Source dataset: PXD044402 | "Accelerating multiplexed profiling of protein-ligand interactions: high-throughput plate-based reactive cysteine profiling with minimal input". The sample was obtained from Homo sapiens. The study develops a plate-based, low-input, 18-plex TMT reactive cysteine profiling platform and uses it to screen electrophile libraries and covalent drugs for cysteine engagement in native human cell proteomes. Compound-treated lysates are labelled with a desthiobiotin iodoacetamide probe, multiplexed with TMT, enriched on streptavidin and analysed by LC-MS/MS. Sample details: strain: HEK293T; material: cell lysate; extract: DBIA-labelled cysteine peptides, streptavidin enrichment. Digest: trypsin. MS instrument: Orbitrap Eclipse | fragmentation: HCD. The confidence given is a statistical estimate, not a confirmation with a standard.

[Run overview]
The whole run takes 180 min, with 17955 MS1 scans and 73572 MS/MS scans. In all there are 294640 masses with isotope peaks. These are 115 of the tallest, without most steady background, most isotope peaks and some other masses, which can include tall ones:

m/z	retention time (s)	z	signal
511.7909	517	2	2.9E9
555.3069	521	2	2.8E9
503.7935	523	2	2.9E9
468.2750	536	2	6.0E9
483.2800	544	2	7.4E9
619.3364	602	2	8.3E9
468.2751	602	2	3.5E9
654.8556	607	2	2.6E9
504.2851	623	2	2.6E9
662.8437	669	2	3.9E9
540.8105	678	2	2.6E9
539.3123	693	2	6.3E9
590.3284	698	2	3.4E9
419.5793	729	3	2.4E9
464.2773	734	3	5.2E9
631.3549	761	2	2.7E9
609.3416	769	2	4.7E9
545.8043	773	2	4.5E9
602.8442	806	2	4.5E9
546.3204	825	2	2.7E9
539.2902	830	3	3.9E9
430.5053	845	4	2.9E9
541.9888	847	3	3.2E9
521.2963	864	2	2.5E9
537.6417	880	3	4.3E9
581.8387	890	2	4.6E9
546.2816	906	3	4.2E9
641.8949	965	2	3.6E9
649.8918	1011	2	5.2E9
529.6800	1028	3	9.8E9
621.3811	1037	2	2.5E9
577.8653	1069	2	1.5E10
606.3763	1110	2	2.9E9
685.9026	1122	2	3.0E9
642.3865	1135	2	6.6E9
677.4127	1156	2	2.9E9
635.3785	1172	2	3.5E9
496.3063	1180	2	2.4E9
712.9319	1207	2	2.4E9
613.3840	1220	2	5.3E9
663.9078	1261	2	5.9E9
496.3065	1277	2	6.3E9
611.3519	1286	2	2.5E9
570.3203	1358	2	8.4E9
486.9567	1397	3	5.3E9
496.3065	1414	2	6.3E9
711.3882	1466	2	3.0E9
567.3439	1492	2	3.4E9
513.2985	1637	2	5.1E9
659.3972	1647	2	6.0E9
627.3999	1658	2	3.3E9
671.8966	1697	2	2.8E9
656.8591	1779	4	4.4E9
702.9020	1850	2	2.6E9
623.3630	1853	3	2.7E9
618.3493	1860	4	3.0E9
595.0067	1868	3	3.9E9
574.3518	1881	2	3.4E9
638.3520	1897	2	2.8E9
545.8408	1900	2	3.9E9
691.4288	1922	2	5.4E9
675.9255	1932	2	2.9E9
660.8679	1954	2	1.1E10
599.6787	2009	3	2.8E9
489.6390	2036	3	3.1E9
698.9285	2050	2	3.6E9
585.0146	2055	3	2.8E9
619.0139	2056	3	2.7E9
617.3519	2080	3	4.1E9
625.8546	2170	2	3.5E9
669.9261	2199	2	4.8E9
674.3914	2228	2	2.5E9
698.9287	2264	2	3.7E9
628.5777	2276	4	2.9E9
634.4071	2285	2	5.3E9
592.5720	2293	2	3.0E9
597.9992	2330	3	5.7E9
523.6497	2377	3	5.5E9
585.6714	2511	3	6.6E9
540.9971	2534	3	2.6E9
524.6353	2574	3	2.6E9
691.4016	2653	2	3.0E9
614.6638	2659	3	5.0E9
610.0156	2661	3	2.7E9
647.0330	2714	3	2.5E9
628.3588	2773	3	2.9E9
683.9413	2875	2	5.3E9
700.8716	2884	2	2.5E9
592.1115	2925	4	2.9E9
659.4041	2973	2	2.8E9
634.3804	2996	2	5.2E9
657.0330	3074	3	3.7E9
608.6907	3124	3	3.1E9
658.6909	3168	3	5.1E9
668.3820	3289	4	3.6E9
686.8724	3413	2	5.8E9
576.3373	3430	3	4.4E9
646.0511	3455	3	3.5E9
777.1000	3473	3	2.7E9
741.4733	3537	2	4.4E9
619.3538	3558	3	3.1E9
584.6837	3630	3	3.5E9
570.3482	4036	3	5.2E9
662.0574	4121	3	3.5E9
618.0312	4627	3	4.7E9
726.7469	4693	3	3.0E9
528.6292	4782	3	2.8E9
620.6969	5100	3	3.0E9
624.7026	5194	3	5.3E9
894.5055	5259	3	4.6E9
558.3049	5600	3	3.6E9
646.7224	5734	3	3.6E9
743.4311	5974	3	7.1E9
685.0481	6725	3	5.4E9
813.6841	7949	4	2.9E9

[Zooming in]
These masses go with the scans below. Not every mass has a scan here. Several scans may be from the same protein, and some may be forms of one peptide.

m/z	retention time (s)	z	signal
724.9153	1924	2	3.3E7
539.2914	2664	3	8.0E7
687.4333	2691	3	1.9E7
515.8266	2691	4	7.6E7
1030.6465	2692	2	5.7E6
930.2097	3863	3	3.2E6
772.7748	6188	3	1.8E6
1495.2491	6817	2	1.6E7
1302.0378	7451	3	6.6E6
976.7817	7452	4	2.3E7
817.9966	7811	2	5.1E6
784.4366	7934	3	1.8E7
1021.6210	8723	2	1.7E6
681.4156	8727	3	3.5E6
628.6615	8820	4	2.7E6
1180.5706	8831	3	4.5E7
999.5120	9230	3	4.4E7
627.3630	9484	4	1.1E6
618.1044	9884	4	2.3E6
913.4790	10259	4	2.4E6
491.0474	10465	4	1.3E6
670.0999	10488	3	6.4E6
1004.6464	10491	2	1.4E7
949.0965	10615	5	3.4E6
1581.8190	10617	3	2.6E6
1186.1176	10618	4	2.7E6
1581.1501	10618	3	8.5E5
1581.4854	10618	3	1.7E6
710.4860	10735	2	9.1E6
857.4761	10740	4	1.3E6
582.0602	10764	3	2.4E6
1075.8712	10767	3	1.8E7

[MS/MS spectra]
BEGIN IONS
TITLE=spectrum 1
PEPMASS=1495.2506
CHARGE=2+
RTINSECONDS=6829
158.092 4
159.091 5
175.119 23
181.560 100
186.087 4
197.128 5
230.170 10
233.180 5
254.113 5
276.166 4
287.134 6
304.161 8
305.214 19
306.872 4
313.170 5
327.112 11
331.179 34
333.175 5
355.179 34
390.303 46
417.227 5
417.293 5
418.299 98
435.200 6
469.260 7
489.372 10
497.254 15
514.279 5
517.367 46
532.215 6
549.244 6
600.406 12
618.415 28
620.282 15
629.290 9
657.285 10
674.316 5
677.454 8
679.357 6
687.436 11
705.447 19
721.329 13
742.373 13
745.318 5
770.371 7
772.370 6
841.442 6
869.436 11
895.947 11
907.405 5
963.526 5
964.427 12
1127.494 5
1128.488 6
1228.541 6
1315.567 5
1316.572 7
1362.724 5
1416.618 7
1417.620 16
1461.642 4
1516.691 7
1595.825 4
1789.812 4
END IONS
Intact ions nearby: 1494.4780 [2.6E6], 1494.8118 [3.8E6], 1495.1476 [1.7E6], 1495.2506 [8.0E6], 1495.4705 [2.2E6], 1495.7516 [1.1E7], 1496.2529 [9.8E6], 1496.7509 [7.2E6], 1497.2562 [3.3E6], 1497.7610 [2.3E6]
Peptide call: (tmtpro)-NQS(ph)LRTSAK(tmtpro)STYGWTANMER (50%); else (tmtpro)-NQSLRTS(ph)AK(tmtpro)STYGWTANMER (35%); else (tmtpro)-NQSLRT(ph)SAK(tmtpro)STYGWTANMER (10%); else (tmtpro)-NQSLRTSAK(tmtpro)S(ph)TYGWTANMER (5%)
Localization is not certain.
Assignments, assuming the first: 175.119 y_1, 305.214 intact tag, 620.282 y_5, 721.329 y_6, 964.427 y_8, 304.161 y_2, 1316.572 y_11 isotope, 1228.541 y_10, 549.244 y_4, 287.134 y_2-NH3, 435.200 y_3, 1128.488 y_9 isotope, 532.215 y_4-NH3, 1315.567 y_11, 907.405 y_7, 1127.494 y_9, 159.091 W immonium, 158.092 y_1-NH3

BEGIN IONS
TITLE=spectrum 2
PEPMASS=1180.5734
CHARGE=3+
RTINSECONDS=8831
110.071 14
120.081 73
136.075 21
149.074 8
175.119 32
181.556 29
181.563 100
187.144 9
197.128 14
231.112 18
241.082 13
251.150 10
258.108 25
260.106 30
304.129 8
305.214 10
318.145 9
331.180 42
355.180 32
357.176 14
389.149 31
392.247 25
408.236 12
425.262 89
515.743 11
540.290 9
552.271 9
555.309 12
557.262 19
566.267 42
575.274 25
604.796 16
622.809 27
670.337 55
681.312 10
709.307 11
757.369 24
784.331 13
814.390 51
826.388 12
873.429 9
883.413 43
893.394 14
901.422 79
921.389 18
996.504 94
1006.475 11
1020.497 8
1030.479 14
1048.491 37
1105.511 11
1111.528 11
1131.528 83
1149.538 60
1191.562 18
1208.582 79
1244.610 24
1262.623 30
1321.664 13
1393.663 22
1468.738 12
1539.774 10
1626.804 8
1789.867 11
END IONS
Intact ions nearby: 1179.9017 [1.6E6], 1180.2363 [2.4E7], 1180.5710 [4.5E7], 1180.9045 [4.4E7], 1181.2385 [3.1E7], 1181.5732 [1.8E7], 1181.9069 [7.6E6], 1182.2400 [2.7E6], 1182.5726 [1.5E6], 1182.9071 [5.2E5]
Peptide call: GTAYVVYEDIFDAK(tmtpro)NAC(cam)DHLSGFNVC(cam)NR (25%); else (tmtpro)-EELGTEDSRDTLEAATSLYDRVDEEVHR (20%)
The fragments do not clearly separate these candidates.
Assignments, assuming the first: 120.081 F immonium, 883.413 b_8, 1048.491 y_15 2+, 175.119 y_1, 1262.623 y_19-H2O 2+, 1393.663 y_21 2+, 136.075 Y immonium, 110.071 H immonium, 1111.528 b_10, 305.214 intact tag

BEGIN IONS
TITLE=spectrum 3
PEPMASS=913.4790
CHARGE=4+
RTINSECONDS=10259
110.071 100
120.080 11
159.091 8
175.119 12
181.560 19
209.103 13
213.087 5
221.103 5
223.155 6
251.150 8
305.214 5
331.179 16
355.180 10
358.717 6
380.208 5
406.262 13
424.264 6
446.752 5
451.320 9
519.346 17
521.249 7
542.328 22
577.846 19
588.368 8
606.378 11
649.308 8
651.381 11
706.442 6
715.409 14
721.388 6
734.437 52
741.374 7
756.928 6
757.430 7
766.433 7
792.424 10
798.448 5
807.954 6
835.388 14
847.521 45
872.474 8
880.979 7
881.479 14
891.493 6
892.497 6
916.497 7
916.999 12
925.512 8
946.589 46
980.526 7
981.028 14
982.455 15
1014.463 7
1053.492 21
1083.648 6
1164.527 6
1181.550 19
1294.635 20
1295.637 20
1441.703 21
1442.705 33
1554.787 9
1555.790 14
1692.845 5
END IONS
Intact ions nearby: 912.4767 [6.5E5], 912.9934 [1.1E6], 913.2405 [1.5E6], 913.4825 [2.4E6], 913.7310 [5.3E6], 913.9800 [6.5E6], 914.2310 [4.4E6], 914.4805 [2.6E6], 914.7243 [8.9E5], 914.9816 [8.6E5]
Peptide call: (tmtpro)-TISQLVHAFQTTEAQHLFLQAFWQTMNR (99%)
Assignments: 110.071 H immonium, 734.437 b_4, 946.589 b_6, 847.521 b_5, 1442.705 y_11 isotope, 542.328 b_7 2+, 1441.703 y_11, 1053.492 y_8, 1295.637 y_10 isotope, 1294.635 y_10, 1181.550 y_9, 577.846 b_8 2+, 519.346 b_2, 982.455 y_7, 1555.790 y_12 isotope, 715.409 b_10 2+, 881.479 b_13 2+ isotope, 981.028 b_15 2+ isotope, 835.388 y_6, 209.103 int HA, 406.262 b_1, 175.119 y_1, 916.999 b_14 2+ isotope, 120.080 F immonium, 651.381 b_9 2+, 606.378 b_3, 1554.787 y_12, 251.150 int HL, 649.308 y_5, 872.474 b_13-NH3 2+, 588.368 b_3-H2O, 159.091 W immonium, 757.430 b_11-H2O 2+ isotope, 880.979 b_13 2+, 980.526 b_15 2+, 521.249 y_4, 916.497 b_14 2+, 223.155 int HL-CO, 1164.527 y_9-NH3, 1083.648 b_7, 706.442 a_4, 756.928 b_11-H2O 2+, 305.214 intact tag

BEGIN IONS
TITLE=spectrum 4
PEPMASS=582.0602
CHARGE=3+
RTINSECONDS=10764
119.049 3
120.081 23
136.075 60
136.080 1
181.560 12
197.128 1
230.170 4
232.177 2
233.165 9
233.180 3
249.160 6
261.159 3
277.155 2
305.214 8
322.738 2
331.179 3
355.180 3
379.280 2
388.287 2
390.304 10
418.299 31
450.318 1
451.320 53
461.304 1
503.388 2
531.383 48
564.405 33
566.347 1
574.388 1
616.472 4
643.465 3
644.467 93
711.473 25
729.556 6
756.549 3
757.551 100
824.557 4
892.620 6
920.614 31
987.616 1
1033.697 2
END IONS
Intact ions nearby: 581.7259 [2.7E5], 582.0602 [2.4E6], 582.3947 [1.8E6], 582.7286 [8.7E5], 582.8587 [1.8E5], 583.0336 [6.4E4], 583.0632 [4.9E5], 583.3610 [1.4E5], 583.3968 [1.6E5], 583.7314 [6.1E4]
Peptide call: (tmtpro)-IILLYIFLK(tmtpro) (99%)
Assignments: 757.551 b_4, 644.467 b_3, 136.075 Y immonium, 451.320 y_1, 531.383 b_2, 564.405 y_2, 418.299 b_1, 920.614 b_5, 711.473 y_3, 120.081 F immonium, 390.304 a_1, 233.165 int IF-CO, 305.214 intact tag, 729.556 a_4, 892.620 a_5, 249.160 int LY-CO, 616.472 a_3, 824.557 y_4, 261.159 int IF, 503.388 a_2, 1033.697 b_6, 277.155 int LY, 987.616 y_5

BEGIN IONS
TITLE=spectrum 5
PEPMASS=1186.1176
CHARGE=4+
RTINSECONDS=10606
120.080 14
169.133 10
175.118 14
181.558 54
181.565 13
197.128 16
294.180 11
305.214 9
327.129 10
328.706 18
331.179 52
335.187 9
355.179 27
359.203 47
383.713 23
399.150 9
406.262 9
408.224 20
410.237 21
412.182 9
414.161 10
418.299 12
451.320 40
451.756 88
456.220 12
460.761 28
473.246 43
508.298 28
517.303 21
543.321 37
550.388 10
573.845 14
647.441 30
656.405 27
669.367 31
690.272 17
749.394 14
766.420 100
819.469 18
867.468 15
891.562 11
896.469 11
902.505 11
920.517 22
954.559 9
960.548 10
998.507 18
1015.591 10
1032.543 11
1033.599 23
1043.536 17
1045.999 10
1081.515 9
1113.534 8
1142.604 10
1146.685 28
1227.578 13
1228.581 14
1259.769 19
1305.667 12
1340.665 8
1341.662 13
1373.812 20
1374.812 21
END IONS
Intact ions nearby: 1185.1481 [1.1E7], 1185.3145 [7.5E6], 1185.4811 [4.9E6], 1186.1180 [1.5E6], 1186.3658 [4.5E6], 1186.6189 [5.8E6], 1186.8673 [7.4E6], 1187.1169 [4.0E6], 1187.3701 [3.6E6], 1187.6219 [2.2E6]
Peptide call: (tmtpro)-THLYTLILNPDNSFEILVDQSVVNSGNLLNDMTPPVNPSR (90%)
Assignments: 766.420 y_7, 451.756 b_5-H2O 2+, 359.203 y_3, 473.246 y_4, 543.321 b_2, 669.367 y_6, 508.298 b_6-H2O 2+, 460.761 b_5 2+, 1146.685 b_7, 656.405 b_3, 1033.599 b_6, 383.713 y_7 2+, 920.517 b_5, 1374.812 b_9 isotope, 517.303 b_6 2+, 410.237 b_4 2+, 1373.812 b_9, 408.224 int PPVN, 1259.769 b_8, 819.469 b_4, 328.706 b_3 2+, 998.507 y_9, 690.272 int PDNSFE, 197.128 int PV, 867.468 y_8, 120.080 F immonium, 175.118 y_1, 1228.581 y_11 isotope, 749.394 y_7-NH3, 573.845 b_7 2+, 1341.662 y_12 isotope, 1227.578 y_11, 456.220 y_4-NH3, 902.505 b_5-H2O, 294.180 int PPV, 169.133 int PV-CO, 327.129 int NPD, 1015.591 b_6-H2O, 414.161 int PDNS, 335.187 y_6 2+, 305.214 intact tag, 406.262 b_1, 1340.665 y_12, 1113.534 y_10

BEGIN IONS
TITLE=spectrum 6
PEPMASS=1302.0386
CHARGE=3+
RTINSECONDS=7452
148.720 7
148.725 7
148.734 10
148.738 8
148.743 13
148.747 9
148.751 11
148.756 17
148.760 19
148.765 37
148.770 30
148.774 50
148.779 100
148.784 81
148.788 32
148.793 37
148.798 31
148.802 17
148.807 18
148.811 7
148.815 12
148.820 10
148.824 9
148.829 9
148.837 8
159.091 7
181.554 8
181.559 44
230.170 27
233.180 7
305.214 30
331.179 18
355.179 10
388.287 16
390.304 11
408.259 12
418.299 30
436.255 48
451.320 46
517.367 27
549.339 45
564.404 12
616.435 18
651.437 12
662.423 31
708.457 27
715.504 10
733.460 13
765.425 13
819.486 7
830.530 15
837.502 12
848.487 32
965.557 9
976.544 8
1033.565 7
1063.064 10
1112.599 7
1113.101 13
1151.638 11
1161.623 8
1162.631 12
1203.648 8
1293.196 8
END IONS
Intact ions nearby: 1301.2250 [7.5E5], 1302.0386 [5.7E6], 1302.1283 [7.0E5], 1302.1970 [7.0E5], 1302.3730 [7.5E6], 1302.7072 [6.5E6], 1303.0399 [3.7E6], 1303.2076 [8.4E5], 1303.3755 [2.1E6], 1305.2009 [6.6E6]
Peptide call: (tmtpro)-MLLADQGQSWK(tmtpro)EEVVTVETWQEGSLK(tmtpro) (99%)
Assignments: 436.255 b_1, 451.320 y_1, 549.339 b_2, 848.487 b_5, 662.423 b_3, 305.214 intact tag, 708.457 y_4, 733.460 b_4, 1113.101 b_14 2+ isotope, 564.404 y_2, 651.437 y_3, 837.502 y_5, 1162.631 b_8 isotope, 408.259 a_1, 1151.638 y_7, 1063.064 b_13 2+, 965.557 y_6, 976.544 b_6, 1203.648 b_16-H2O 2+, 1161.623 b_8, 1112.599 b_14 2+, 159.091 W immonium, 1033.565 b_7, 819.486 y_5-H2O

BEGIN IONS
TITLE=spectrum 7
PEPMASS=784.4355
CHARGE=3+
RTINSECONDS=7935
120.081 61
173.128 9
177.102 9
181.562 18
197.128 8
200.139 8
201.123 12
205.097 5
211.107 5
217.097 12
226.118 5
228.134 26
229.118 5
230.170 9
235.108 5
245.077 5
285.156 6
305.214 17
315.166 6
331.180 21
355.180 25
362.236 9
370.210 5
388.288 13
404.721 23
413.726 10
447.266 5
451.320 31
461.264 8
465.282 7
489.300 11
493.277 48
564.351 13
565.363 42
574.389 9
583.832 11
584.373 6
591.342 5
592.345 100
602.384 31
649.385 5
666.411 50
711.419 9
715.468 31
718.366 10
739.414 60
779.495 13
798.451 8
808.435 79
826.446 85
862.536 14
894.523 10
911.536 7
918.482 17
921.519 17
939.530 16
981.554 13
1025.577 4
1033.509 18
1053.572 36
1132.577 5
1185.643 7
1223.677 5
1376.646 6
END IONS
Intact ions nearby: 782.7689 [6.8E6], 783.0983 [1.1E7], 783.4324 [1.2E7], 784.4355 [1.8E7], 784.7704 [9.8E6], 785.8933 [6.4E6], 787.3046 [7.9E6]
Peptide call: (tmtpro)-GMVFSINLGFSDLTNK(tmtpro) (99%)
Assignments: 592.345 b_3, 826.446 b_5, 808.435 b_5-H2O, 120.081 F immonium, 739.414 b_4, 666.411 y_3, 493.277 b_2, 565.363 y_2, 1053.572 b_7, 451.320 y_1, 228.134 int IN, 921.519 b_6-H2O, 305.214 intact tag, 939.530 b_6, 981.554 y_6, 779.495 y_4, 564.351 a_3, 217.097 int FS-H2O, 201.123 int SI, 894.523 y_5, 173.128 int SI-CO, 362.236 b_1, 711.419 a_4, 177.102 int GF-CO, 798.451 a_5, 200.139 int IN-CO, 911.536 a_6, 1185.643 y_8, 465.282 a_2, 315.166 int SIN, 285.156 int NLG, 205.097 int GF, 235.108 int FS, 1223.677 b_9, 649.385 y_3-NH3, 229.118 int DL, 1025.577 a_7

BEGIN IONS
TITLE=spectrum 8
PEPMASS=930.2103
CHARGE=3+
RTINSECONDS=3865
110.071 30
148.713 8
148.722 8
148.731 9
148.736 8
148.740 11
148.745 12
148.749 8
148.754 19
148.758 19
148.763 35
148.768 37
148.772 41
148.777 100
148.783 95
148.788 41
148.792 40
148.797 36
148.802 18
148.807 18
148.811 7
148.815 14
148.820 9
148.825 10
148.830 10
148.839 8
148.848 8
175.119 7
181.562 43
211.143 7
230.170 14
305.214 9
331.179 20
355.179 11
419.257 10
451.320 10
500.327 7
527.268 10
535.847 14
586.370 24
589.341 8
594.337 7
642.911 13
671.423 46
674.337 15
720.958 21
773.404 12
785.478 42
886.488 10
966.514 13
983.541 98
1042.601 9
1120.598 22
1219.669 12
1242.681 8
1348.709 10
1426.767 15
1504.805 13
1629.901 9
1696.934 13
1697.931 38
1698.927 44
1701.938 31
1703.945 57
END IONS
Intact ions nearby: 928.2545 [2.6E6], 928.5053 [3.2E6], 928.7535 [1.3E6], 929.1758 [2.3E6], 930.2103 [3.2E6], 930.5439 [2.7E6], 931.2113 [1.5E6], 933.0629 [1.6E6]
Peptide call: (tmtpro)-K(tmtpro)YVATLGVEVHPLVFHTNR (99%)
Assignments: 983.541 y_8, 671.423 b_7 2+, 785.478 b_9 2+, 110.071 H immonium, 586.370 b_5 2+, 1120.598 y_9, 720.958 b_8 2+, 674.337 y_5, 535.847 b_4 2+, 642.911 b_6 2+, 966.514 y_8-NH3, 1504.805 y_13, 1219.669 y_10, 773.404 y_6, 527.268 y_4, 1348.709 y_11, 886.488 y_7, 305.214 intact tag, 175.119 y_1, 594.337 int PLVFH, 500.327 b_3 2+

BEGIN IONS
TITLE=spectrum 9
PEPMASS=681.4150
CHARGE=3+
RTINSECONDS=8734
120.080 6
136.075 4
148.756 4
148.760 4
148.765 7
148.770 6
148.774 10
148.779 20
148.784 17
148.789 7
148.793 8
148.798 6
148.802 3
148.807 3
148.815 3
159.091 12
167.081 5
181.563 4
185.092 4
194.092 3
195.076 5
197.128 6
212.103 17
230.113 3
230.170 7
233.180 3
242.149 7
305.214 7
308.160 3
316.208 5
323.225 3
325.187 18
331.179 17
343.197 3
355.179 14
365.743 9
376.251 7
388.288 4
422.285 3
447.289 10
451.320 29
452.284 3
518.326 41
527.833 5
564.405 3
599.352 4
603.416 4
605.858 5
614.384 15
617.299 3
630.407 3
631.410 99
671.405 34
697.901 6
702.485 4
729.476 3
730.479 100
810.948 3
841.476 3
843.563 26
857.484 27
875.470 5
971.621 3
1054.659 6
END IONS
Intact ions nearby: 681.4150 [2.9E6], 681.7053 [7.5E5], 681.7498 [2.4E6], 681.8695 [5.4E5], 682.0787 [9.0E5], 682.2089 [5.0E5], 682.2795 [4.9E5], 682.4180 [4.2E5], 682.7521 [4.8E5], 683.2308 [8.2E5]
Peptide call: (tmtpro)-AAALVLQTIWGYK(tmtpro) (99%)
Assignments: 730.479 b_5, 631.410 b_4, 518.326 b_3, 671.405 y_3, 451.320 y_1, 857.484 y_4, 843.563 b_6, 325.187 int LQT-H2O, 212.103 int QT-H2O, 614.384 y_2, 159.091 W immonium, 447.289 b_2, 242.149 int LQ, 376.251 b_1, 305.214 intact tag, 1054.659 b_8-H2O, 697.901 y_9-NH3 2+, 702.485 a_5, 603.416 a_4, 136.075 Y immonium, 230.113 int QT, 343.197 int LQT, 971.621 b_7

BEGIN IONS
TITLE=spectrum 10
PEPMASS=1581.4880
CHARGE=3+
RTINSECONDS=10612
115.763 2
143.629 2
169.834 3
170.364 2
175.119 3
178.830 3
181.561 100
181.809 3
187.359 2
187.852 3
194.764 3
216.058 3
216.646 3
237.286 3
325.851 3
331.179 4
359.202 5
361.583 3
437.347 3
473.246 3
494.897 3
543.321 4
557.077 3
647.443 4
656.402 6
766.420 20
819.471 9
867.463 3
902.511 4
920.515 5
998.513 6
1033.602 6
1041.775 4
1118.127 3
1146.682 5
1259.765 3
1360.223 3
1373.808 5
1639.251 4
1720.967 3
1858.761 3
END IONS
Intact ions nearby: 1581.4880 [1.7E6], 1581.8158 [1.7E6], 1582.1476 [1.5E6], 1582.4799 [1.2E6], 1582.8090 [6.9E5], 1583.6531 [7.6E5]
Peptide call: (tmtpro)-THLYTLILNPDNSFEILVDQSVVNSGNLLNDMTPPVNPSR as its M+1 isotope (55%); else (tmtpro)-THLYTLILNPDN(deam)SFEILVDQSVVNSGNLLNDMTPPVNPSR (15%); else (tmtpro)-THLYTLILNPDNSFEILVDQSVVN(deam)SGNLLNDMTPPVNPSR (5%); else (tmtpro)-THLYTLILNPDNSFEILVDQSVVNSGN(deam)LLNDMTPPVNPSR (5%)
Deamidation and a 13C precursor both add about 1 Da.
Assignments, assuming the first: 766.420 y_7, 819.471 b_4, 998.513 y_9, 656.402 b_3, 1033.602 b_6, 1146.682 b_7, 359.202 y_3, 1373.808 b_9, 920.515 b_5, 902.511 b_5-H2O, 543.321 b_2, 473.246 y_4, 1259.765 b_8, 867.463 y_8, 175.119 y_1

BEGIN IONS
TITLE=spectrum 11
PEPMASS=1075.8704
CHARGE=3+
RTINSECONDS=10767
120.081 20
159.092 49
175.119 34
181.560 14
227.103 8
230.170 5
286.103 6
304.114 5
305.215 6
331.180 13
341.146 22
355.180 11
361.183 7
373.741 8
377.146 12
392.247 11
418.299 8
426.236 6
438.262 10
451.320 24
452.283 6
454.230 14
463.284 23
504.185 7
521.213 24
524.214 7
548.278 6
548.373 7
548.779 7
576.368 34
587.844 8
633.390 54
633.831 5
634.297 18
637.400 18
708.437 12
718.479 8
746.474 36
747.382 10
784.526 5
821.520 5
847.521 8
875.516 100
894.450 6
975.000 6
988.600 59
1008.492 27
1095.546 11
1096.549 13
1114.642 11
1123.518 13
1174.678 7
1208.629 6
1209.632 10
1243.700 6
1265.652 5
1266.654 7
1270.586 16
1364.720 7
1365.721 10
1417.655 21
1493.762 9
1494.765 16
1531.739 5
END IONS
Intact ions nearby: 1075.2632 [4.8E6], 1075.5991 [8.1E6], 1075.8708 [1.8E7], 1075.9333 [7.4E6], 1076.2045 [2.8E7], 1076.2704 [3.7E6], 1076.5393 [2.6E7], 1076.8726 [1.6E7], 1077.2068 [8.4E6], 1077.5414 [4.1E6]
Peptide call: (tmtpro)-SAIGLELWSMTSDIFFDNFIIC(cam)ADR (99%)
Assignments: 875.516 b_6, 988.600 b_7, 633.390 b_4, 159.092 W immonium, 746.474 b_5, 175.119 y_1, 576.368 b_3, 1008.492 y_8, 521.213 y_4, 463.284 b_2, 1417.655 y_11, 120.081 F immonium, 634.297 y_5, 1270.586 y_10, 1123.518 y_9, 377.146 int FDN, 392.247 b_1, 747.382 y_6, 847.521 a_6, 718.479 a_5, 504.185 y_4-NH3, 1174.678 b_8, 361.183 y_3, 548.373 a_3, 524.214 int FFDN, 1243.700 b_9-H2O, 894.450 y_7, 305.215 intact tag, 286.103 int TSD-H2O, 304.114 int TSD

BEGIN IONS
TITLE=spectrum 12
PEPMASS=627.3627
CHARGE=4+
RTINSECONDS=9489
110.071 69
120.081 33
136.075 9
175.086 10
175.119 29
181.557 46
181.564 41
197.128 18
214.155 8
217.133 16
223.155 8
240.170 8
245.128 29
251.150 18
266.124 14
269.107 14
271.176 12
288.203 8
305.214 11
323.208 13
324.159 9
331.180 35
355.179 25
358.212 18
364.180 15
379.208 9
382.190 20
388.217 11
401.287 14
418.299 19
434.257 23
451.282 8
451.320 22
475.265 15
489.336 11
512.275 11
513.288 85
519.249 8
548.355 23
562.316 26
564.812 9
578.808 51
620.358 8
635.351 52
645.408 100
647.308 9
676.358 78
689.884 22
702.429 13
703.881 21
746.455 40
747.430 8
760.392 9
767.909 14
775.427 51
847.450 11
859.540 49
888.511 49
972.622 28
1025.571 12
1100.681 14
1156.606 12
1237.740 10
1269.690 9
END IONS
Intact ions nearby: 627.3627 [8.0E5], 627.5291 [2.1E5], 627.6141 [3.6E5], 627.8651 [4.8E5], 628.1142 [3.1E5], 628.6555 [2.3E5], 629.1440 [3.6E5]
Peptide call: (tmtpro)-EQNVLHMLHQILTPFLLR (99%)
Assignments: 645.408 y_5, 513.288 b_6 2+, 676.358 b_3, 110.071 H immonium, 635.351 b_8 2+, 578.808 b_7 2+, 775.427 b_4, 859.540 y_7, 888.511 b_5, 746.455 y_6, 120.081 F immonium, 175.119 y_1, 245.128 int PF, 972.622 y_8, 562.316 b_2, 548.355 y_4, 434.257 b_1, 703.881 b_9 2+, 382.190 int LHM, 251.150 int LH, 358.212 int PFL, 217.133 int PF-CO, 1100.681 y_9, 401.287 y_3, 767.909 b_10 2+, 269.107 int HM, 266.124 int HQ, 323.208 y_5 2+, 1156.606 b_7, 1025.571 b_6, 271.176 y_2-NH3, 305.214 intact tag, 512.275 b_10 3+, 1237.740 y_10, 379.208 int LHQ, 1269.690 b_8, 223.155 int LH-CO, 288.203 y_2, 519.249 int HMLH, 747.430 a_4

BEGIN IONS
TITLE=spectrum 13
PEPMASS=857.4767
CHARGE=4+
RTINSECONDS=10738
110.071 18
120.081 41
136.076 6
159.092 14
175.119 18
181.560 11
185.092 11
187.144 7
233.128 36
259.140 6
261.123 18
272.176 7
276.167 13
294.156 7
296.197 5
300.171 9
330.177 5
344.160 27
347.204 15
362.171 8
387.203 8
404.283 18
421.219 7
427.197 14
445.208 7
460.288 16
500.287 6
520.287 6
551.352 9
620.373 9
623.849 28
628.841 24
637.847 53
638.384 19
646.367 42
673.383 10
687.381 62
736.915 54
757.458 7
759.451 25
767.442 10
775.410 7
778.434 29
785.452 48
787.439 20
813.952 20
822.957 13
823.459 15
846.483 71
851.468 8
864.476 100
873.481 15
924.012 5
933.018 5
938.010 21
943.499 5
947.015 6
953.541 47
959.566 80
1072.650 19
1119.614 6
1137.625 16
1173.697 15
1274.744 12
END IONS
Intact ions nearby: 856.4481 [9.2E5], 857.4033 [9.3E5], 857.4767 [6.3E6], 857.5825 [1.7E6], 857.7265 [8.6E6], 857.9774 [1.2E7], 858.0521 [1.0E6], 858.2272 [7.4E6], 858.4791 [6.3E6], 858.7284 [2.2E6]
Peptide call: (tmtpro)-VFSFPAPSHVVTATFPYTTILSIWLATR (99%)
Assignments: 864.476 b_14-H2O 2+, 959.566 y_8, 846.483 y_7, 687.381 b_10 2+, 736.915 b_11 2+, 637.847 b_9 2+, 785.452 b_4, 953.541 b_6, 646.367 y_5, 120.081 F immonium, 233.128 int PY-CO, 778.434 b_12-H2O 2+, 344.160 int PYT-H2O, 759.451 y_6, 628.841 b_9-H2O 2+, 938.010 b_15-H2O 2+, 787.439 b_12 2+, 813.952 b_13-H2O 2+, 638.384 b_3, 1072.650 y_9, 110.071 H immonium, 261.123 int PY, 175.119 y_1, 404.283 b_1, 460.288 y_4, 1137.625 b_8, 1173.697 y_10, 873.481 b_14 2+, 347.204 y_3, 823.459 b_13 2+ isotope, 159.092 W immonium, 822.957 b_13 2+, 276.167 y_2, 1274.744 y_11, 185.092 int PS, 767.442 b_4-H2O, 300.171 int IW, 620.373 b_3-H2O, 551.352 b_2, 387.203 int SIW, 362.171 int PYT, 757.458 a_4, 272.176 int IW-CO, 421.219 int PSHV, 259.140 y_2-NH3, 947.015 b_15 2+, 136.076 Y immonium, 500.287 int LSIW, 1119.614 b_8-H2O, 520.287 int PSHVV, 330.177 y_3-NH3

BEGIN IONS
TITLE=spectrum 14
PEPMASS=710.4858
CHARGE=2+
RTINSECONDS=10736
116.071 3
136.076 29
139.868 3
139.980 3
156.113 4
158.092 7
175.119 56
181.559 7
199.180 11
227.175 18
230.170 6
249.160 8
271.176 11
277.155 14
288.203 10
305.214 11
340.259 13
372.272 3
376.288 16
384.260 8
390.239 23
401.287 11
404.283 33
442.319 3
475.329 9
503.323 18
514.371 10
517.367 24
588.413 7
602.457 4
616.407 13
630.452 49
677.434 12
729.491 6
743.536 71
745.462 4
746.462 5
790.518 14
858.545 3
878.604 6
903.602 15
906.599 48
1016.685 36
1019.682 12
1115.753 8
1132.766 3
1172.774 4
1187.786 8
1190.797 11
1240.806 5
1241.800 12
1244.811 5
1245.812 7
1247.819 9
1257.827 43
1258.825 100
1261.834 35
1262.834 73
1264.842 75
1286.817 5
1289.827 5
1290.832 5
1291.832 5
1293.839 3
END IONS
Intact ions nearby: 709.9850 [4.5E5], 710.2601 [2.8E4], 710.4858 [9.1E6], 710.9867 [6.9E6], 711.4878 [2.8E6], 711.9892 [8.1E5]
Peptide call: (tmtpro)-VLLLYILLR (99%)
Assignments: 743.536 b_4, 175.119 y_1, 630.452 b_3, 906.599 b_5, 1016.685 y_8, 404.283 b_1, 136.076 Y immonium, 517.367 b_2, 390.239 int LLY, 503.323 int LLLY, 227.175 int LL, 376.288 a_1, 903.602 y_7, 277.155 int LY, 790.518 y_6, 340.259 int LLL, 677.434 y_5, 1019.682 b_6, 305.214 intact tag, 271.176 y_2-NH3, 401.287 y_3, 199.180 int LL-CO, 514.371 y_4, 288.203 y_2, 249.160 int LY-CO, 384.260 y_3-NH3, 158.092 y_1-NH3, 878.604 a_5, 602.457 a_3, 1132.766 b_7

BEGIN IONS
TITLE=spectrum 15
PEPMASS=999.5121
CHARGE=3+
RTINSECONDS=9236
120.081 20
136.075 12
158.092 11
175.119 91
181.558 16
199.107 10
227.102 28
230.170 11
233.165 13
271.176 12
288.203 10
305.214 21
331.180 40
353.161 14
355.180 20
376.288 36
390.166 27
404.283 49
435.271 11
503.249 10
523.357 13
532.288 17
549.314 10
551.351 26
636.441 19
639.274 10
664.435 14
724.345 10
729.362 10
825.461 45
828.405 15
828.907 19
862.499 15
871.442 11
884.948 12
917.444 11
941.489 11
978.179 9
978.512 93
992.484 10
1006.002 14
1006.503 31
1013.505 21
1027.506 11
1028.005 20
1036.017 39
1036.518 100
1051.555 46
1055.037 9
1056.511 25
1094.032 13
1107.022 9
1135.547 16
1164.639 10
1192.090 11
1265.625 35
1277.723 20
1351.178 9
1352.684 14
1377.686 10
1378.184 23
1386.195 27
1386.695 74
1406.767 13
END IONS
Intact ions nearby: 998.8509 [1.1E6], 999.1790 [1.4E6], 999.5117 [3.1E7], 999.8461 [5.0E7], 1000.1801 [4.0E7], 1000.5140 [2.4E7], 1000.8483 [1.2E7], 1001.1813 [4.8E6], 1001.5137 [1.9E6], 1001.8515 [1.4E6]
Peptide call: LSARRDLIM(ox)DNC(cam)EELIPEYLNFIR (90%)
Assignments: 175.119 y_1, 1051.555 y_8, 825.461 y_6, 390.166 int PEY, 120.081 F immonium, 1277.723 y_10, 532.288 y_4-NH3, 1406.767 y_11, 136.075 Y immonium, 271.176 y_2-NH3, 158.092 y_1-NH3, 435.271 y_3, 503.249 int IPEY, 288.203 y_2, 549.314 y_4, 1164.639 y_9

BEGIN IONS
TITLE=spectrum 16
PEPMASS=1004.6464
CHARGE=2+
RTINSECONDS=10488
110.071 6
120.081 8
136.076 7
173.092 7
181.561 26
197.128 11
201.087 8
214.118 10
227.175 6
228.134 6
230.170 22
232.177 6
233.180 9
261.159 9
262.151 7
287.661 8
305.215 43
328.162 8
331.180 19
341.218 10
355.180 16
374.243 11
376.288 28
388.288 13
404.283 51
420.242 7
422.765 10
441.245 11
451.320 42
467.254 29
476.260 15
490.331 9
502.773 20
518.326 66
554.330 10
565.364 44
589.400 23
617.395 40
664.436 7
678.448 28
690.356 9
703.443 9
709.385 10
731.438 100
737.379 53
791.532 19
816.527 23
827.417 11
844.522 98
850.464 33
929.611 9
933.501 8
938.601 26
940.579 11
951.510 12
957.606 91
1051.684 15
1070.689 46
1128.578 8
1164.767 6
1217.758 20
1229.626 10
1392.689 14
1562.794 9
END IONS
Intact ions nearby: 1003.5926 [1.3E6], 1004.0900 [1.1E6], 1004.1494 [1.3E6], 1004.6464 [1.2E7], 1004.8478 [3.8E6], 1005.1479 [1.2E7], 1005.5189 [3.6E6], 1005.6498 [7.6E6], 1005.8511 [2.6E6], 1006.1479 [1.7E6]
Peptide call: (tmtpro)-VNVNLLIFLLNK(tmtpro) (99%)
Assignments: 731.438 b_4, 844.522 b_5, 957.606 b_6, 518.326 b_2, 404.283 b_1, 1070.689 b_7, 565.364 y_2, 305.215 intact tag, 451.320 y_1, 617.395 b_3, 678.448 y_3, 376.288 a_1, 938.601 y_5, 589.400 a_3, 816.527 a_5, 1217.758 b_8, 791.532 y_4, 1051.684 y_6, 940.579 b_6-NH3, 441.245 int NVNL, 374.243 int LIF, 341.218 int NLL, 214.118 int NV, 490.331 a_2, 261.159 int IF, 703.443 a_4, 929.611 a_6, 120.081 F immonium, 328.162 int NVN, 1164.767 y_7, 228.134 int NL, 227.175 int LL

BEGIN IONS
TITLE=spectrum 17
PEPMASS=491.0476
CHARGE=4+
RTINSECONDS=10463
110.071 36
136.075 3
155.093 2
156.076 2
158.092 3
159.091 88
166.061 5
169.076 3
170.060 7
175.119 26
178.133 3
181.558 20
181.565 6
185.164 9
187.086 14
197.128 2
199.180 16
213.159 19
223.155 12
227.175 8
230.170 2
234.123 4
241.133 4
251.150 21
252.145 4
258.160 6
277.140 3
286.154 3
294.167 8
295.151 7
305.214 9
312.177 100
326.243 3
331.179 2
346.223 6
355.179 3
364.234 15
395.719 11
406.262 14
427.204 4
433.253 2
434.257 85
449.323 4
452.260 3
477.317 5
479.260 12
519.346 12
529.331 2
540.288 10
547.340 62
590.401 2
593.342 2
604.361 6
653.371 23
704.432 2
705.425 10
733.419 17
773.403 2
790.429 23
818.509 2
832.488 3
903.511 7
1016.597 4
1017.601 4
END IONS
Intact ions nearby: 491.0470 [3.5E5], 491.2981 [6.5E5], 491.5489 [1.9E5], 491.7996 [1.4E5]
Peptide call: (tmtpro)-ELWVLLIHLLDHR (99%)
Assignments: 312.177 y_2, 159.091 W immonium, 434.257 b_1, 547.340 b_2, 110.071 H immonium, 175.119 y_1, 653.371 y_5, 790.429 y_6, 251.150 int IH, 213.159 int VL, 733.419 b_3, 199.180 int LL-CO, 364.234 int LIH, 406.262 a_1, 479.260 int HLLD, 519.346 a_2, 223.155 int IH-CO, 395.719 y_6 2+, 540.288 y_4, 705.425 a_3, 185.164 int VL-CO, 305.214 intact tag, 227.175 int LL, 294.167 y_2-H2O, 295.151 y_2-NH3, 903.511 y_7, 258.160 int WV-CO, 477.317 int LLIH, 1017.601 y_8 isotope, 427.204 y_3, 1016.597 y_8, 326.243 int VLL, 158.092 y_1-NH3, 832.488 b_4, 452.260 y_7 2+, 286.154 int WV, 773.403 y_6-NH3, 529.331 b_2-H2O

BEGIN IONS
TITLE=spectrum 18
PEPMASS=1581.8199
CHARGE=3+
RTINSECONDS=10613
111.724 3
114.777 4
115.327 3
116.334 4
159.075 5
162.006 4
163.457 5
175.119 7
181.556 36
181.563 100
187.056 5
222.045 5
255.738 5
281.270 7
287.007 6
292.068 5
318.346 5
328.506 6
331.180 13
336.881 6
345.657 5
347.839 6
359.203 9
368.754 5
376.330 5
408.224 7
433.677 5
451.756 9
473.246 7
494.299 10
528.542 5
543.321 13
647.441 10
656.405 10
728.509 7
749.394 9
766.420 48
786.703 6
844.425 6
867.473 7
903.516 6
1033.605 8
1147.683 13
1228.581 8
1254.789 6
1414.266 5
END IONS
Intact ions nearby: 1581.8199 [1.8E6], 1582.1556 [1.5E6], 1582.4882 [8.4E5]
Peptide call: (tmtpro)-THLYTLILNPDNSFEILVDQSVVNSGNLLN(deam)DMTPPVNPSR as its M+1 isotope (10%); else (tmtpro)-THLYTLILNPDNSFEILVDQSVVNSGNLLNDMTPPVNPSR as its M+2 isotope (10%); else (tmtpro)-THLYTLILNPDN(deam)SFEILVDQSVVNSGNLLNDMTPPVNPSR as its M+1 isotope (10%); else (tmtpro)-THLYTLILN(deam)PDNSFEILVDQSVVNSGNLLNDMTPPVNPSR as its M+1 isotope (10%)
Deamidation and a 13C precursor both add about 1 Da.
Assignments, assuming the first: 766.420 y_7, 543.321 b_2, 656.405 b_3, 359.203 y_3, 451.756 b_5-H2O 2+, 749.394 y_7-NH3, 1033.605 b_6, 473.246 y_4, 867.473 y_8, 175.119 y_1, 408.224 int PPVN

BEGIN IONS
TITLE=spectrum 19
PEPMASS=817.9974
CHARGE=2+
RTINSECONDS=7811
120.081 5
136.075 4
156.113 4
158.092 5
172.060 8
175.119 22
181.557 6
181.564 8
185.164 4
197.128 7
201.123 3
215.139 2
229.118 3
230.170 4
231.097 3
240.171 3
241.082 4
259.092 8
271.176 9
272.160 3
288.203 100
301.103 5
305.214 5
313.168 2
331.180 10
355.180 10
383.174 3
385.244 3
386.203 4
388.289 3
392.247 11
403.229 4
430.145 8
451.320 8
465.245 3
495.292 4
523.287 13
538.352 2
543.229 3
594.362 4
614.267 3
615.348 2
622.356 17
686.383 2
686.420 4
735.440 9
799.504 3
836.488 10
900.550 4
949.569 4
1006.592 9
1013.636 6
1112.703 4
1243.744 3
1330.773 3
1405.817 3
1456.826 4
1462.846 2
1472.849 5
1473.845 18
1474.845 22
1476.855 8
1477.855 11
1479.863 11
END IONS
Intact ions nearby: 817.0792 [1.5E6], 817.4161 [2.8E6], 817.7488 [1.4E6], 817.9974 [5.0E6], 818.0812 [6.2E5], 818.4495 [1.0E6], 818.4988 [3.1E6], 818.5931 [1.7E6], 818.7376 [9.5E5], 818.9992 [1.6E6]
Peptide call: (tmtpro)-SMVLTLGLIDLR (99%)
Assignments: 288.203 y_2, 175.119 y_1, 622.356 b_3, 523.287 b_2, 392.247 b_1, 836.488 b_5, 735.440 b_4, 271.176 y_2-NH3, 1006.592 b_7, 197.128 int LT-H2O, 1013.636 y_9, 158.092 y_1-NH3, 305.214 intact tag, 594.362 a_3, 900.550 y_8, 1112.703 y_10, 386.203 y_3-NH3, 495.292 a_2, 403.229 y_3, 686.420 y_6, 949.569 b_6, 1243.744 y_11, 799.504 y_7, 385.244 int LTLG, 201.123 int ID-CO, 229.118 int ID, 272.160 int TLG, 215.139 int LT

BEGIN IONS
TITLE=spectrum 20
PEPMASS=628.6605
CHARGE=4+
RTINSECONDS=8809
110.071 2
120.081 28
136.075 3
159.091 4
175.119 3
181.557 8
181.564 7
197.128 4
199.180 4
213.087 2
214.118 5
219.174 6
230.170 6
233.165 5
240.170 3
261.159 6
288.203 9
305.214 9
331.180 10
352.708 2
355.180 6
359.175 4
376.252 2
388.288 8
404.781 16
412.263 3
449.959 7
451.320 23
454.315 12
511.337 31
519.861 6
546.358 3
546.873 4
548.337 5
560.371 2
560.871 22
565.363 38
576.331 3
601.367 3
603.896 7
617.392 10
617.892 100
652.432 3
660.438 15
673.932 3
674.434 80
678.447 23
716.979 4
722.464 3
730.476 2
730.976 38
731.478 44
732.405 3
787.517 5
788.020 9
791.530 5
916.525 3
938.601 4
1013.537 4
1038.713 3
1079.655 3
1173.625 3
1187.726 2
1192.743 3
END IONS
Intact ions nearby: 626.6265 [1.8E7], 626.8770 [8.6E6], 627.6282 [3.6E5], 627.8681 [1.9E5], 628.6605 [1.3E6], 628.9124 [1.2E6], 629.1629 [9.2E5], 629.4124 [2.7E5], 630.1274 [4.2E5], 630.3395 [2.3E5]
Relative to scan 16, this peptide measures about 503.33 Da heavier. Recurring here: scan 16's y_1, y_2, y_3, y_4 and y_5.
Peptide call: (tmtpro)-AK(tmtpro)VNVNLLIFLLNK(tmtpro) (99%)
Assignments: 617.892 b_6 2+, 674.434 b_7 2+, 731.478 b_8 2+ isotope, 565.363 y_2, 730.976 b_8 2+, 511.337 b_4 2+, 120.081 F immonium, 451.320 y_1, 678.447 y_3, 560.871 b_5 2+, 404.781 b_2 2+, 660.438 y_3-H2O, 454.315 b_3 2+, 305.214 intact tag, 788.020 b_9 2+ isotope, 261.159 int IF, 233.165 int IF-CO, 548.337 y_2-NH3, 791.530 y_4, 214.118 int VN, 787.517 b_9 2+, 938.601 y_5, 722.464 b_8-NH3 2+, 376.252 b_1

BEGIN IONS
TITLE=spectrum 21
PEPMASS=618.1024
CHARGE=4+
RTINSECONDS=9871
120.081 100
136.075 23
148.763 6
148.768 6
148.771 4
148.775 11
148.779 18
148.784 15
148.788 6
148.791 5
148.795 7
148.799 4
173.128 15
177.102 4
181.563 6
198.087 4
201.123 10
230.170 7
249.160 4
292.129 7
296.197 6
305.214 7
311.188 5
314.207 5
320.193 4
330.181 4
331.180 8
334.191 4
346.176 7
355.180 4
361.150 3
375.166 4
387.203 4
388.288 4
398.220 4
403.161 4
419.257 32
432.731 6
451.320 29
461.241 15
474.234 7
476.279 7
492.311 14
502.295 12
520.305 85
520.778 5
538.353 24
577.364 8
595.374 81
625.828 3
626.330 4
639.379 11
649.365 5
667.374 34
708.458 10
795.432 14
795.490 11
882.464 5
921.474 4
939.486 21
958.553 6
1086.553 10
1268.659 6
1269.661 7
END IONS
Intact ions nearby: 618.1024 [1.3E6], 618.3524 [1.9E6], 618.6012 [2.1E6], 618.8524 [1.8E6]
Peptide call: not identified

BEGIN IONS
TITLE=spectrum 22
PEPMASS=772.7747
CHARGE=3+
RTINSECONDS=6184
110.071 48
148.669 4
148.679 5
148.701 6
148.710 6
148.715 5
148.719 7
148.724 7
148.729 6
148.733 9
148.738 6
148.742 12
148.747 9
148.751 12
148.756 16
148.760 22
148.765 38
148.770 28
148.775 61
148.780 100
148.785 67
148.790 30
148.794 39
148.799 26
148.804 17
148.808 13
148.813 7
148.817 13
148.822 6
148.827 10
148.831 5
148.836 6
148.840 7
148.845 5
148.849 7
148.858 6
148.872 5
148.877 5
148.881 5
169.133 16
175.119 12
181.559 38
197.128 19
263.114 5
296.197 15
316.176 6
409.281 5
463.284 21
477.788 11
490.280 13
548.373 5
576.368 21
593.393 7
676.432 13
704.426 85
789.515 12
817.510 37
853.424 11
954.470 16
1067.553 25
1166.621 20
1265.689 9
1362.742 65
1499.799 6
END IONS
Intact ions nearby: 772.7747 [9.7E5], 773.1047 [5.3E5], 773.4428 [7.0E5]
Peptide call: (tmtpro)-GTLQIHPVVITSFEIAMR (99%)
Assignments: 704.426 b_4, 1362.742 y_12, 110.071 H immonium, 817.510 b_5, 1067.553 y_9, 576.368 b_3, 463.284 b_2, 1166.621 y_10, 954.470 y_8, 296.197 int PVV, 490.280 y_4, 676.432 a_4, 789.515 a_5, 175.119 y_1, 853.424 y_7, 477.788 b_6 2+, 1265.689 y_11, 1499.799 y_13, 409.281 int PVVI, 548.373 a_3

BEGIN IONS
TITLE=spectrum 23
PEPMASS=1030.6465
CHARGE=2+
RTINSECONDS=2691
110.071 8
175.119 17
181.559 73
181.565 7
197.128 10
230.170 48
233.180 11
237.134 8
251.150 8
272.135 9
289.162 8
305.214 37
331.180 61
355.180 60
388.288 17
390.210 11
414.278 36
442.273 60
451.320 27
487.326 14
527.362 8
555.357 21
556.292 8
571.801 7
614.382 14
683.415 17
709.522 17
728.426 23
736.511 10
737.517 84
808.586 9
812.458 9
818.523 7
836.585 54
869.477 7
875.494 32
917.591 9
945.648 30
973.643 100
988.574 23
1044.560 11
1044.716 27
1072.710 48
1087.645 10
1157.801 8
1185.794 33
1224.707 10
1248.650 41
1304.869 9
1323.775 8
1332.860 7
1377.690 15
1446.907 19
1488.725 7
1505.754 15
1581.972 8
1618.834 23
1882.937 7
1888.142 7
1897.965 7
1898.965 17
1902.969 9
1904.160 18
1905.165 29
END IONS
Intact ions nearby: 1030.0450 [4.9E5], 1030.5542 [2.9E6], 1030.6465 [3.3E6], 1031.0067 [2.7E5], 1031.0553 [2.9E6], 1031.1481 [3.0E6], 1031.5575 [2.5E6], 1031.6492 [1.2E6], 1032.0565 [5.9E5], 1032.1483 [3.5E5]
Peptide call: (tmtpro)-K(tmtpro)VHVIFNYK(tmtpro) (99%)
Assignments: 973.643 b_3, 737.517 b_1, 836.585 b_2, 1072.710 b_4, 305.214 intact tag, 1185.794 b_5, 875.494 y_4, 945.648 a_3, 1044.716 a_4, 451.320 y_1, 728.426 y_3, 988.574 y_5, 1446.907 b_7, 709.522 a_1, 614.382 y_2, 1087.645 y_6, 1224.707 y_7, 808.586 a_2, 1304.869 a_6, 110.071 H immonium, 1323.775 y_8, 1157.801 a_5, 1332.860 b_6

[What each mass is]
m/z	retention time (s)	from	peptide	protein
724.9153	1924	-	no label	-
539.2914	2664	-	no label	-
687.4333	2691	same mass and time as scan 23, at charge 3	(tmtpro)-K(tmtpro)VHVIFNYK(tmtpro)	CALR
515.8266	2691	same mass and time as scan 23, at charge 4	(tmtpro)-K(tmtpro)VHVIFNYK(tmtpro)	CALR
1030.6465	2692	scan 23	(tmtpro)-K(tmtpro)VHVIFNYK(tmtpro)	CALR
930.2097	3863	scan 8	(tmtpro)-K(tmtpro)YVATLGVEVHPLVFHTNR	RAN
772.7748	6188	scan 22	(tmtpro)-GTLQIHPVVITSFEIAMR	HELLS
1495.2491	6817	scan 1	(tmtpro)-NQS(ph)LRTSAK(tmtpro)STYGWTANMER (site uncertain)	HSP90AA4P
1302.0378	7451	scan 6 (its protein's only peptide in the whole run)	(tmtpro)-MLLADQGQSWK(tmtpro)EEVVTVETWQEGSLK(tmtpro)	GSTP1 (rests on one peptide)
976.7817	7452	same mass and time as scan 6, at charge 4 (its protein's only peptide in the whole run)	(tmtpro)-MLLADQGQSWK(tmtpro)EEVVTVETWQEGSLK(tmtpro)	GSTP1 (rests on one peptide)
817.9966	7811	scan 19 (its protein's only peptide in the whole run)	(tmtpro)-SMVLTLGLIDLR	ATPAF2 (rests on one peptide)
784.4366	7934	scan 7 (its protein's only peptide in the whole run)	(tmtpro)-GMVFSINLGFSDLTNK(tmtpro)	SUPT16H (rests on one peptide)
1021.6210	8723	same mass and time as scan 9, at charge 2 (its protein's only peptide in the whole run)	(tmtpro)-AAALVLQTIWGYK(tmtpro)	CTNND1 (rests on one peptide)
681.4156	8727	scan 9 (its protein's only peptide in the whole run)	(tmtpro)-AAALVLQTIWGYK(tmtpro)	CTNND1 (rests on one peptide)
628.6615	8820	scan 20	(tmtpro)-AK(tmtpro)VNVNLLIFLLNK(tmtpro)	IQGAP1 (or a close relative)
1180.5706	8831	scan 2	GTAYVVYEDIFDAK(tmtpro)NAC(cam)DHLSGFNVC(cam)NR (only a guess)	SF3B6, if the peptide is right
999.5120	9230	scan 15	LSARRDLIM(ox)DNC(cam)EELIPEYLNFIR	HSP90AA4P
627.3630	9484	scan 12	(tmtpro)-EQNVLHMLHQILTPFLLR	HELLS
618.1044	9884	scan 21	no label	-
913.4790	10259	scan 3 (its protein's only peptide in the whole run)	(tmtpro)-TISQLVHAFQTTEAQHLFLQAFWQTMNR	RRP1 (rests on one peptide)
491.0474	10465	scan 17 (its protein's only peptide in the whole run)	(tmtpro)-ELWVLLIHLLDHR	MMS22L (rests on one peptide)
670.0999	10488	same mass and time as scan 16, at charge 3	(tmtpro)-VNVNLLIFLLNK(tmtpro)	IQGAP1 (or a close relative)
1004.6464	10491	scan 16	(tmtpro)-VNVNLLIFLLNK(tmtpro)	IQGAP1 (or a close relative)
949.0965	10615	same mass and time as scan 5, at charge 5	(tmtpro)-THLYTLILNPDNSFEILVDQSVVNSGNLLNDMTPPVNPSR	CANX
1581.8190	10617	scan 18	(tmtpro)-THLYTLILNPDNSFEILVDQSVVNSGNLLN(deam)DMTPPVNPSR as its M+1 isotope (only a guess)	CANX, if the peptide is right
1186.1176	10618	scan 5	(tmtpro)-THLYTLILNPDNSFEILVDQSVVNSGNLLNDMTPPVNPSR	CANX
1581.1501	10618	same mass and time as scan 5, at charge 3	(tmtpro)-THLYTLILNPDNSFEILVDQSVVNSGNLLNDMTPPVNPSR	CANX
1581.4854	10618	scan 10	(tmtpro)-THLYTLILNPDNSFEILVDQSVVNSGNLLNDMTPPVNPSR as its M+1 isotope (uncertain)	CANX, if the peptide is right
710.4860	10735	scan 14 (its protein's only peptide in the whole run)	(tmtpro)-VLLLYILLR	STXBP2 (rests on one peptide)
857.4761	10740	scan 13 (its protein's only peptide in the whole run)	(tmtpro)-VFSFPAPSHVVTATFPYTTILSIWLATR	TEX264 (rests on one peptide)
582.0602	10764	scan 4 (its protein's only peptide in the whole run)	(tmtpro)-IILLYIFLK(tmtpro)	STXBP1 (rests on one peptide)
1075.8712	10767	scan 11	(tmtpro)-SAIGLELWSMTSDIFFDNFIIC(cam)ADR	CANX

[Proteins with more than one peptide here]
- Scans 1 and 15: 2 peptides of Putative heat shock protein HSP 90-alpha A4 (HSP90AA4P, Q58FG1). These scans cover residues 167-190 and 281-300 of its 418 residues.
- Scans 5 and 11: 2 peptides of Calnexin (CANX, P27824). These scans cover residues 235-274 and 420-444 of its 592 residues. Scans 10 and 18 may belong here too.
- Scans 12 and 22: 2 peptides of Lymphoid-specific helicase (HELLS, Q9NRZ9). These scans cover residues 321-338 and 433-450 of its 838 residues.
- Scans 16 and 20: 2 peptides of Ras GTPase-activating-like protein IQGAP1 (IQGAP1, P46940). These scans cover residues 1639-1652 of its 1657 residues. Each could also come from a close relative.